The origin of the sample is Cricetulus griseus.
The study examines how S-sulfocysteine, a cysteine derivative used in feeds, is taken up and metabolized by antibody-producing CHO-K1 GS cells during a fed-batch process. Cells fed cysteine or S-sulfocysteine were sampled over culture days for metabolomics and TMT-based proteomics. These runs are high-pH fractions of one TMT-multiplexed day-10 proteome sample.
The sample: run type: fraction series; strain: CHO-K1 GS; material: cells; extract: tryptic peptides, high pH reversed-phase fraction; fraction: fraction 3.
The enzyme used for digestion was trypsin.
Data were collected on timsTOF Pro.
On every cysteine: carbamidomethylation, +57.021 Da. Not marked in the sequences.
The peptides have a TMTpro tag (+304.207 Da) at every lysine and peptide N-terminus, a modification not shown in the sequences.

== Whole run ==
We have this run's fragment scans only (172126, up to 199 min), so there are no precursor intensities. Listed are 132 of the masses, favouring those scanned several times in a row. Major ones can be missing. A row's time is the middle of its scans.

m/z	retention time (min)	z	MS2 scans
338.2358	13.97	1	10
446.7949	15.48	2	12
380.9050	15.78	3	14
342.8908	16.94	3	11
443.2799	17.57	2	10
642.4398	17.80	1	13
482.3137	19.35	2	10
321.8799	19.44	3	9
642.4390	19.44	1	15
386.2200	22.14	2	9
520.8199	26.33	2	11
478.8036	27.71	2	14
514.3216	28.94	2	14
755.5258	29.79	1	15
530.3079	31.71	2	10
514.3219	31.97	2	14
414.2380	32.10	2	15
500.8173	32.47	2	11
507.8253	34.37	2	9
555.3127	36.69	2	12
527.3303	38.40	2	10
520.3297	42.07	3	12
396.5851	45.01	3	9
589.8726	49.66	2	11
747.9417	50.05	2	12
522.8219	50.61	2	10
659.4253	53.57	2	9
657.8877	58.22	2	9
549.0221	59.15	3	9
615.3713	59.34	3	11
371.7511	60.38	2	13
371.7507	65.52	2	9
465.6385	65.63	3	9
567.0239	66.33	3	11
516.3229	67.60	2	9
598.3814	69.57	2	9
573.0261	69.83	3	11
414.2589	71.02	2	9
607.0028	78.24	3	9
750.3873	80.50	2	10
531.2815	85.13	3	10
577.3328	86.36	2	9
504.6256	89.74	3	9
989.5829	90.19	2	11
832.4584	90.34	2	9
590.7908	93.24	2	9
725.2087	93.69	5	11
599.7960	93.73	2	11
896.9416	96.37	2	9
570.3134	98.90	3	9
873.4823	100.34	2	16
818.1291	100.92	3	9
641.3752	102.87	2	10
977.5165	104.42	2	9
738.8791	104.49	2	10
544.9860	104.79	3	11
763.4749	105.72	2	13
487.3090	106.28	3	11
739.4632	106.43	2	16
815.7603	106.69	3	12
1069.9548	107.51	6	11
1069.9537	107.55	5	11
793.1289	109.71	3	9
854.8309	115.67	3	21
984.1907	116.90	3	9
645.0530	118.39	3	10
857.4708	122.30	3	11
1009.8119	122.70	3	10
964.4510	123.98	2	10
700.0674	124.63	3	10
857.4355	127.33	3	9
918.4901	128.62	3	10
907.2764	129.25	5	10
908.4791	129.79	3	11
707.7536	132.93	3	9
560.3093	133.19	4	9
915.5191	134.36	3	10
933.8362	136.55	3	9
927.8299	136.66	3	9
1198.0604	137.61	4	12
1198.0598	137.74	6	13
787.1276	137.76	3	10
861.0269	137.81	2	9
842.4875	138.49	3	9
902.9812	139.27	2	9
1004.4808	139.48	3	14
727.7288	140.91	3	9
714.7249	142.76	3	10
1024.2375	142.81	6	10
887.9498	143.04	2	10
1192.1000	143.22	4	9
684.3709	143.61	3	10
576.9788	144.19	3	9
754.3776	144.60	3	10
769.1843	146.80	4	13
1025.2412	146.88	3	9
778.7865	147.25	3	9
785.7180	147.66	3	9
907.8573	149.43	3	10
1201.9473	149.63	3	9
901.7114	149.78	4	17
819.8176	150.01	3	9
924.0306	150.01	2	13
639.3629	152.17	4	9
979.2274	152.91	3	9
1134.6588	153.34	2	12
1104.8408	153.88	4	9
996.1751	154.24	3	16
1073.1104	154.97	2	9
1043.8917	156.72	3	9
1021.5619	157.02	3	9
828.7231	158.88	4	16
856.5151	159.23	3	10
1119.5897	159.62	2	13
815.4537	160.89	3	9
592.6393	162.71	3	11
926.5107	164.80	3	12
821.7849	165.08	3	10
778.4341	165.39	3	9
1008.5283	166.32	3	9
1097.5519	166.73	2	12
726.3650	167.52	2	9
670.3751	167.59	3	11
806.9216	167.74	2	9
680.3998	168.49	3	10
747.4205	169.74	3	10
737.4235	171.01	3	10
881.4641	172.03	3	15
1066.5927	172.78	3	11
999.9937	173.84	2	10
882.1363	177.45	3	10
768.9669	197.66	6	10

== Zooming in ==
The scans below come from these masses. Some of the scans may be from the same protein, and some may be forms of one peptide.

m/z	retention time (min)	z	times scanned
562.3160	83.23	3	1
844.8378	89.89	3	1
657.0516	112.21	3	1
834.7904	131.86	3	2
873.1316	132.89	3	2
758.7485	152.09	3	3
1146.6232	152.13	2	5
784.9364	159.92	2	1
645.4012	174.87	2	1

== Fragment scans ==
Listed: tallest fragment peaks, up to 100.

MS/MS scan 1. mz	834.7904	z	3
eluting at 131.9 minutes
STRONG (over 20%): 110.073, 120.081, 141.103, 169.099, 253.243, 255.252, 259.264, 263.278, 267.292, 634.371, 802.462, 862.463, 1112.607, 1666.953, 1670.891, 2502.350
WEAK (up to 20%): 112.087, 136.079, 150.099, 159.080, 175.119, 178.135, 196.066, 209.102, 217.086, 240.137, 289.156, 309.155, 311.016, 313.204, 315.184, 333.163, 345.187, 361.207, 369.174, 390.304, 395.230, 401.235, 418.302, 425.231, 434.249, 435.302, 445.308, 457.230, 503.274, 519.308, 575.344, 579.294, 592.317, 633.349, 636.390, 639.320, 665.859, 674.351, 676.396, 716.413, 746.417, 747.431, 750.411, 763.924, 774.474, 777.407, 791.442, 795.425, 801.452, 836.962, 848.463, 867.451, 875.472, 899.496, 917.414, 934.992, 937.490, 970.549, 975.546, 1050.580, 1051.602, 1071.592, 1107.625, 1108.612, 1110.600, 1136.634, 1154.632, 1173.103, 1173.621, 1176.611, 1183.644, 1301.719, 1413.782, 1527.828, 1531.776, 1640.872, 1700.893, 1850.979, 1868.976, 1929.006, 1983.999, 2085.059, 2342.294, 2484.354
Assignment: LTDPAPATTFAHLDATTVLSR [99%]
From: ATP synthase subunit beta (I79_013474, G3HRN0)
Explained peaks: 110.07 is imm(H) | 112.09 is imm(R-17) | 120.08 is imm(F) | 175.12 is y_1 | 390.30 is a_1 | 401.24 is TVLS internal | 418.30 is b_1 | 575.34 is y_5 | 592.32 is y_11^2 | 634.37 is b_3 | 665.86 is y_12^2 | 676.40 is y_6 | 747.43 is y_7 | 802.46 is b_5 | 862.46 is y_8 | 934.99 is y_18^2 | 970.55 is b_7 | 975.55 is y_9 | 1071.59 is b_8 | 1112.61 is y_10 | 1154.63 is b_9-18 | 1183.64 is y_11 | 1301.72 is b_10-18 | 1527.83 is b_12 | 1640.87 is b_13 | 1700.89 is y_16 | 1850.98 is y_18-18 | 1868.98 is y_18 | 1984.00 is y_19 | 2085.06 is y_20 | 2502.35 is prec

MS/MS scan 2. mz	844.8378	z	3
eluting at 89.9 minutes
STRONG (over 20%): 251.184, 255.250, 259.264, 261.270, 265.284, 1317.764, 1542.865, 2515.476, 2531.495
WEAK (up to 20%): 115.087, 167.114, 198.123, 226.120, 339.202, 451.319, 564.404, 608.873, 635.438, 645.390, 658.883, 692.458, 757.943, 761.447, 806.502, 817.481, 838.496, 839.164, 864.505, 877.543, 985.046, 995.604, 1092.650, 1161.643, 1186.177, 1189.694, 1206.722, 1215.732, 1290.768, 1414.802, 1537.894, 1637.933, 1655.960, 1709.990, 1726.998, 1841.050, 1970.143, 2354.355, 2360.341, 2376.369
Assignment: KEEPPQPQLANGALK [99%]
From: RAB5 interacting factor (A0A8C2LFE2)
Explained peaks: 339.20 is PQL internal | 451.32 is y_1 | 564.40 is y_2 | 635.44 is y_3 | 692.46 is y_4 | 806.50 is y_5 | 839.16 is prec-17^3 | 877.54 is y_6 | 985.05 is b_13^2 | 995.60 is b_3 | 1092.65 is b_4 | 1189.69 is b_5 | 1215.73 is y_9 | 1317.76 is b_6 | 1414.80 is b_7 | 1537.89 is y_12 | 1542.87 is b_8 | 1637.93 is b_9-18 | 1655.96 is b_9 | 1709.99 is b_10-17 | 1727.00 is b_10 | 1841.05 is b_11

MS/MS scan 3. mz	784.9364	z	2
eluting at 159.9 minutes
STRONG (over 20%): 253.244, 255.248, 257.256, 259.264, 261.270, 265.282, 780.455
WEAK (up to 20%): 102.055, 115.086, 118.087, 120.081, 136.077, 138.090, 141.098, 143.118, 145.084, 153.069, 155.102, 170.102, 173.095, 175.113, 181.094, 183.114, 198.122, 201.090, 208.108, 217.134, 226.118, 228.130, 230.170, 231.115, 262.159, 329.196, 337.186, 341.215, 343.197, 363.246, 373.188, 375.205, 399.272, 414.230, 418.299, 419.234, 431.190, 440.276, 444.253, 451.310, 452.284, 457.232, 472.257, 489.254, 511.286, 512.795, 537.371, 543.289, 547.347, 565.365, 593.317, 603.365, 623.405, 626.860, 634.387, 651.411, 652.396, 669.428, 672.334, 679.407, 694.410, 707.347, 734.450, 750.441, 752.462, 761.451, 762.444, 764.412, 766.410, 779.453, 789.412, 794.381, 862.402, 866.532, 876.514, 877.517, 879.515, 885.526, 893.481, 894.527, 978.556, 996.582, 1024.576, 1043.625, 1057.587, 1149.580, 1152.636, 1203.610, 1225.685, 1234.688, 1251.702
Assignment: FLSQPFQVAEV [99%]
From: ATP synthase subunit beta (I79_013474, G3HRN0)
Explained peaks: 102.06 is imm(E) | 118.09 is y_1 | 120.08 is imm(F) | 373.19 is QPF internal | 452.28 is b_1 | 472.26 is PFQV internal | 537.37 is a_2 | 543.29 is PFQVA internal | 565.37 is b_2 | 634.39 is b_3-18 | 652.40 is b_3 | 672.33 is PFQVAE internal | 752.46 is a_4 | 762.44 is b_4-18 | 780.46 is b_4 | 789.41 is y_7 | 996.58 is a_6 | 1024.58 is b_6 | 1152.64 is b_7 | 1251.70 is b_8

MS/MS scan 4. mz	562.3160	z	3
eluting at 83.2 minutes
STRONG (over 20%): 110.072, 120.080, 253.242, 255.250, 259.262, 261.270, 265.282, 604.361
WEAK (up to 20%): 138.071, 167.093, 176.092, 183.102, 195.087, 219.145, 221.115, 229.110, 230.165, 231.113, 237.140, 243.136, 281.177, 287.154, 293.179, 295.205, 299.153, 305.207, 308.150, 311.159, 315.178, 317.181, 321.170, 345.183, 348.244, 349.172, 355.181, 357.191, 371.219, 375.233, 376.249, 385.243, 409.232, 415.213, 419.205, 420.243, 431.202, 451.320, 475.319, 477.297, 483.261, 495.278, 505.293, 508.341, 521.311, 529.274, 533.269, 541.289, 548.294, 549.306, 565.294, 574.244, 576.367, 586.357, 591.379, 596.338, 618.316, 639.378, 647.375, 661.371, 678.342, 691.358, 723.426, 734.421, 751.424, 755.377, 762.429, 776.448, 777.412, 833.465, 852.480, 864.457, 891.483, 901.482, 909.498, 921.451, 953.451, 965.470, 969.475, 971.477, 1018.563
Assignment: AEVFTGHMGK [98%]
From: ATP synthase subunit beta (I79_013474, G3HRN0)
Explained peaks: 110.07 is imm(H) | 120.08 is imm(F) | 376.25 is b_1 | 451.32 is y_1 | 477.30 is a_2 | 505.29 is b_2 | 508.34 is y_2 | 541.29 is y_7^2 | 576.37 is a_3 | 586.36 is b_3-18 | 604.36 is b_3 | 639.38 is y_3 | 751.42 is b_4 | 776.45 is y_4 | 833.47 is y_5 | 852.48 is b_5 | 891.48 is b_6-18 | 909.50 is b_6

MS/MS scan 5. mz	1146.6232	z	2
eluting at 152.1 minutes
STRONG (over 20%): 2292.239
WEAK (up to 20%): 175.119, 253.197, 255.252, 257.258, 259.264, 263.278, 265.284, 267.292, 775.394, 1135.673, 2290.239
Assignment: AIAELGIYPAVDPLDSTSR [60%]
From: ATP synthase subunit beta (I79_013474, G3HRN0), if the peptide is right
Explained peaks: 175.12 is y_1 | 775.39 is y_7 | 1135.67 is b_8 | 2292.24 is prec

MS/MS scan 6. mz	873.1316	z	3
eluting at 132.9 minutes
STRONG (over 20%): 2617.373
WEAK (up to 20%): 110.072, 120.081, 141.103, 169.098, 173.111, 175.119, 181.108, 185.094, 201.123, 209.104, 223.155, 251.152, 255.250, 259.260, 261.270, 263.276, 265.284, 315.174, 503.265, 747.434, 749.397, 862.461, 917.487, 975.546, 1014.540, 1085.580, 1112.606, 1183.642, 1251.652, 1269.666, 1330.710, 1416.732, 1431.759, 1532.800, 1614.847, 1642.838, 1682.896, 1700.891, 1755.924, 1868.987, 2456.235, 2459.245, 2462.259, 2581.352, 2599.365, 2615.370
Compared with scan 1, the neutral mass is about 115.02 Da heavier. The peaks in common include scan 1's y_1, y_7, y_8, y_9, y_10, y_11, y_16 and y_18. Moved by the same mass: scan 1's b_3 to 749.40 (b_4 here), b_5 to 917.49 (b_6 here), b_7 to 1085.58 (b_8 here), b_12 to 1642.84 (b_13 here), b_13 to 1755.92 (b_14 here).
Assignment: DLTDPAPATTFAHLDATTVLSR [99%]
From: ATP synthase subunit beta (I79_013474, G3HRN0)
Explained peaks: 110.07 is imm(H) | 120.08 is imm(F) | 175.12 is y_1 | 747.43 is y_7 | 749.40 is b_4 | 862.46 is y_8 | 917.49 is b_6 | 975.55 is y_9 | 1014.54 is b_7 | 1085.58 is b_8 | 1112.61 is y_10 | 1183.64 is y_11 | 1269.67 is b_10-18 | 1330.71 is y_12 | 1416.73 is b_11-18 | 1431.76 is y_13 | 1532.80 is y_14 | 1614.85 is a_13 | 1642.84 is b_13 | 1682.90 is y_16-18 | 1700.89 is y_16 | 1755.92 is b_14 | 1868.99 is y_18 | 2617.37 is prec

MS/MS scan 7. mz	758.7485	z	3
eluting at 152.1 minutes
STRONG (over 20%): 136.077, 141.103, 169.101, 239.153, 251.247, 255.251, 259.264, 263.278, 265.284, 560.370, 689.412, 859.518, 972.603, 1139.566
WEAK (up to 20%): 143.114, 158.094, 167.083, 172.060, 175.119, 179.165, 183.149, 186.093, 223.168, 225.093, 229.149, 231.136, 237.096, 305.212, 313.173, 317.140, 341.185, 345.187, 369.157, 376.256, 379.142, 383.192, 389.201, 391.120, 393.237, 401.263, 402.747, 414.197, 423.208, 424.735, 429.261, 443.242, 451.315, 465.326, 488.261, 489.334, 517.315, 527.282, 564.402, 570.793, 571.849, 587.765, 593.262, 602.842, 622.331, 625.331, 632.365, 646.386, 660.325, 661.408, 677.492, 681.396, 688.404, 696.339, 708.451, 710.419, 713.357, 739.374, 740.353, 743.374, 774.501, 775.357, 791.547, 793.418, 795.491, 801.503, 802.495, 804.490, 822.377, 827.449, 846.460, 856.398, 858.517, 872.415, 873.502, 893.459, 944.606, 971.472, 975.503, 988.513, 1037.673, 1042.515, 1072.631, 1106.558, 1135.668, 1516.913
Assignment: AIAELGIYPAVDPLDST[Dehydrated]SR [50%] / AIAELGIYPAVDPLDSTS[Dehydrated]R [35%]
From: ATP synthase subunit beta (I79_013474, G3HRN0), if the peptide is right
Explained peaks for the first candidate: 136.08 is imm(Y) | 158.09 is y_1-17 | 175.12 is y_1 | 305.21 is intact tag | 345.19 is y_3 | 376.26 is b_1 | 383.19 is PAVD internal | 489.33 is b_2 | 560.37 is b_3 | 660.33 is y_6 | 689.41 is b_4 | 739.37 is y_7-18 | 740.35 is y_7-17 | 774.50 is a_5 | 793.42 is y_15^2 | 802.50 is b_5 | 859.52 is b_6 | 872.42 is y_8 | 893.46 is y_17^2 | 944.61 is a_7 | 971.47 is y_9 | 972.60 is b_7 | 1042.52 is y_10 | 1135.67 is b_8 | 1139.57 is y_11

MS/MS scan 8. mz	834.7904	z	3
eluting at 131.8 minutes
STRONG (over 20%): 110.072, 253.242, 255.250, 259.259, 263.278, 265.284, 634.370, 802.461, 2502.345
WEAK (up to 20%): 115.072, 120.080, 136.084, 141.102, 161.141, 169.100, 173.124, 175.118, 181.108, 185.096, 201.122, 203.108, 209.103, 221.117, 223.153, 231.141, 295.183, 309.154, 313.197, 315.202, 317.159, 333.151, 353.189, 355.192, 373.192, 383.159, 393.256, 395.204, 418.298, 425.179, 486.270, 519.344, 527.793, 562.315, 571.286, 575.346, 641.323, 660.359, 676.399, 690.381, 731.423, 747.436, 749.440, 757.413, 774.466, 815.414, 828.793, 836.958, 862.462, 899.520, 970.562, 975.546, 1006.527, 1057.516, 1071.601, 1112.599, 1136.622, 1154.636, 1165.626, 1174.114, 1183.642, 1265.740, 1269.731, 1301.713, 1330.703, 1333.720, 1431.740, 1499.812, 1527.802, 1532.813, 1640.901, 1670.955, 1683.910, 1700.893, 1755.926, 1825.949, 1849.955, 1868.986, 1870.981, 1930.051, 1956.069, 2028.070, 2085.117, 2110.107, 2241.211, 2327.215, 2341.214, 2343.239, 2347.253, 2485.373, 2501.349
Same precursor as scan 1 and at about the same time. Shared peaks include scan 1's y_6, y_7, y_8, y_9, y_10, y_11, y_16 and y_18.
Assignment: LTDPAPATTFAHLDATTVLSR [99%]
From: ATP synthase subunit beta (I79_013474, G3HRN0)
Explained peaks: 110.07 is imm(H) | 120.08 is imm(F) | 175.12 is y_1 | 418.30 is b_1 | 519.34 is b_2 | 575.35 is y_5 | 634.37 is b_3 | 676.40 is y_6 | 731.42 is b_4 | 747.44 is y_7 | 774.47 is a_5 | 802.46 is b_5 | 828.79 is prec-18^3 | 862.46 is y_8 | 899.52 is b_6 | 970.56 is b_7 | 975.55 is y_9 | 1071.60 is b_8 | 1112.60 is y_10 | 1154.64 is b_9-18 | 1165.63 is y_11-18 | 1183.64 is y_11 | 1301.71 is b_10-18 | 1330.70 is y_12 | 1431.74 is y_13 | 1499.81 is a_12 | 1527.80 is b_12 | 1532.81 is y_14 | 1640.90 is b_13 | 1700.89 is y_16 | 1755.93 is b_14 | 1868.99 is y_18 | 2110.11 is b_18-18 | 2241.21 is b_19 | 2502.35 is prec

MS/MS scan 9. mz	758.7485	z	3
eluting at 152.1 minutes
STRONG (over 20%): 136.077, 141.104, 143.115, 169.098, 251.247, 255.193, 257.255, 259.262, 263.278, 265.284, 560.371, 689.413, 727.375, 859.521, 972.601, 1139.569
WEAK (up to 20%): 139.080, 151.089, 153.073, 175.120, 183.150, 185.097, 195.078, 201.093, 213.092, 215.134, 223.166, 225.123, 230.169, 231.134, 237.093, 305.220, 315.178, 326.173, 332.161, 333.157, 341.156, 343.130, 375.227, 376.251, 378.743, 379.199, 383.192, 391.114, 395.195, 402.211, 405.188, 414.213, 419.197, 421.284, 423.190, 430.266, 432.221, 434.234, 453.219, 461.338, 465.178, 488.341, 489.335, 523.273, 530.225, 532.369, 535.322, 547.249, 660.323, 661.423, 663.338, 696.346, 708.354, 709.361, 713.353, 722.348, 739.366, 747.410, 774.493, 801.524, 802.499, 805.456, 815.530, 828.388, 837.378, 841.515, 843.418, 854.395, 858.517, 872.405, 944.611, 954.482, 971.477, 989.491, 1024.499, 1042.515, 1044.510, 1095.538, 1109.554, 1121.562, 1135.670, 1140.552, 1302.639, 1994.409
Assignment: AIAELGIYPAVDPLDST[Dehydrated]SR [35%] / AIAELGIYPAVDPLDS[Dehydrated]TSR [25%] / AIAELGIYPAVDPLDSTS[Dehydrated]R [25%]
From: ATP synthase subunit beta (I79_013474, G3HRN0)
Explained peaks for the first candidate: 136.08 is imm(Y) | 169.10 is PA internal | 175.12 is y_1 | 326.17 is DPL internal | 332.16 is YPA internal | 376.25 is b_1 | 379.20 is y_7^2 | 383.19 is PAVD internal | 414.21 is y_4-18 | 432.22 is y_4 | 461.34 is a_2 | 489.34 is b_2 | 530.23 is y_5-17 | 532.37 is a_3 | 547.25 is y_5 | 560.37 is b_3 | 660.32 is y_6 | 661.42 is a_4 | 689.41 is b_4 | 708.35 is y_13^2 | 739.37 is y_7-18 | 802.50 is b_5 | 841.52 is b_6-18 | 854.40 is y_8-18 | 859.52 is b_6 | 872.41 is y_8 | 944.61 is a_7 | 971.48 is y_9 | 972.60 is b_7 | 1024.50 is y_10-18 | 1042.52 is y_10 | 1121.56 is y_11-18 | 1135.67 is b_8 | 1139.57 is y_11 | 1302.64 is y_12

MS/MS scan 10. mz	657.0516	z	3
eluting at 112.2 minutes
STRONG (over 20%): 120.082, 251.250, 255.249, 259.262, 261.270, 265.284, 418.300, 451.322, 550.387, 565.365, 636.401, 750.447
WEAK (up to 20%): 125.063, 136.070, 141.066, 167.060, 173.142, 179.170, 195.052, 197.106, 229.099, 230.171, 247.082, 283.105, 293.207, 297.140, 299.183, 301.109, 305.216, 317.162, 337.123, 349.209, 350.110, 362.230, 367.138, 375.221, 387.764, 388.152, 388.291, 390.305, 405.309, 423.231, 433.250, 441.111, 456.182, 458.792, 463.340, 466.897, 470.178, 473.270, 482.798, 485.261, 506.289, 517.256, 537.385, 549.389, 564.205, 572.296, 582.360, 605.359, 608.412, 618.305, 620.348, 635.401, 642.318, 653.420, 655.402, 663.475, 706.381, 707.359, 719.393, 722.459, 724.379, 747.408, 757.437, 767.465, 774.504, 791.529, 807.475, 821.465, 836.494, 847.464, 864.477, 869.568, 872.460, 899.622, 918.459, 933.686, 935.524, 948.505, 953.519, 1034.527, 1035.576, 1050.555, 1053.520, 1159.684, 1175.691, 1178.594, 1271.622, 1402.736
Assignment: IFANNADQQLVK [99%]
From: PCI domain-containing protein 2 (H671_1g1760, A0A061IPB9)
Explained peaks: 120.08 is imm(F) | 305.22 is intact tag | 390.31 is a_1 | 418.30 is b_1 | 451.32 is y_1 | 550.39 is y_2 | 565.37 is b_2 | 608.41 is a_3 | 636.40 is b_3 | 663.48 is y_3 | 750.45 is b_4 | 774.50 is y_4-17 | 791.53 is y_4 | 836.49 is a_5 | 847.46 is b_5-17 | 864.48 is b_5 | 935.52 is b_6 | 1050.56 is b_7 | 1178.59 is b_8 | 1402.74 is b_10-17

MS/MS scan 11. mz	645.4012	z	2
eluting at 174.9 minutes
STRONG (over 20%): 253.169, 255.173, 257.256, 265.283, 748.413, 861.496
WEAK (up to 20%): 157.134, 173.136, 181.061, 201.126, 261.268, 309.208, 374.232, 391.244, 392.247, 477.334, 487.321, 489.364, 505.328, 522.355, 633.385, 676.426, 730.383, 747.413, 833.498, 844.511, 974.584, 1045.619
Assignment: SLQDIIAIL [99%]
From: ATP synthase subunit beta (I79_013474, G3HRN0)
Explained peaks: 392.25 is b_1 | 477.33 is a_2 | 487.32 is b_2-18 | 505.33 is b_2 | 633.39 is b_3 | 748.41 is b_4 | 833.50 is a_5 | 861.50 is b_5 | 974.58 is b_6 | 1045.62 is b_7

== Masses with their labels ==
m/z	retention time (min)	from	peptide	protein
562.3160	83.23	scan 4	AEVFTGHMGK	ATP synthase subunit beta (G3HRN0)
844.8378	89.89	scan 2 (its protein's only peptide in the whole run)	KEEPPQPQLANGALK	RAB5 interacting factor (A0A8C2LFE2) (rests on one peptide)
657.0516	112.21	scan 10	IFANNADQQLVK	PCI domain-containing protein 2 (A0A061IPB9)
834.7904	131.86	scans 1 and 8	LTDPAPATTFAHLDATTVLSR	ATP synthase subunit beta (G3HRN0)
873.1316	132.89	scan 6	DLTDPAPATTFAHLDATTVLSR	ATP synthase subunit beta (G3HRN0)
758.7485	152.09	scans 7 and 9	AIAELGIYPAVDPLDST[Dehydrated]SR (only a guess)	ATP synthase subunit beta (G3HRN0), if the peptide is right
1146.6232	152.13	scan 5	AIAELGIYPAVDPLDSTSR (uncertain)	ATP synthase subunit beta (G3HRN0), if the peptide is right
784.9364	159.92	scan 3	FLSQPFQVAEV	ATP synthase subunit beta (G3HRN0)
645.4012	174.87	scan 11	SLQDIIAIL	ATP synthase subunit beta (G3HRN0)

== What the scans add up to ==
- Scans 1, 3, 4, 6, 8, 9 and 11: 6 peptides of ATP synthase subunit beta (I79_013474, G3HRN0). These scans cover residues 371-411, 438-446 and 468-485 of its 534 residues. Scans 5 and 7 may belong here too.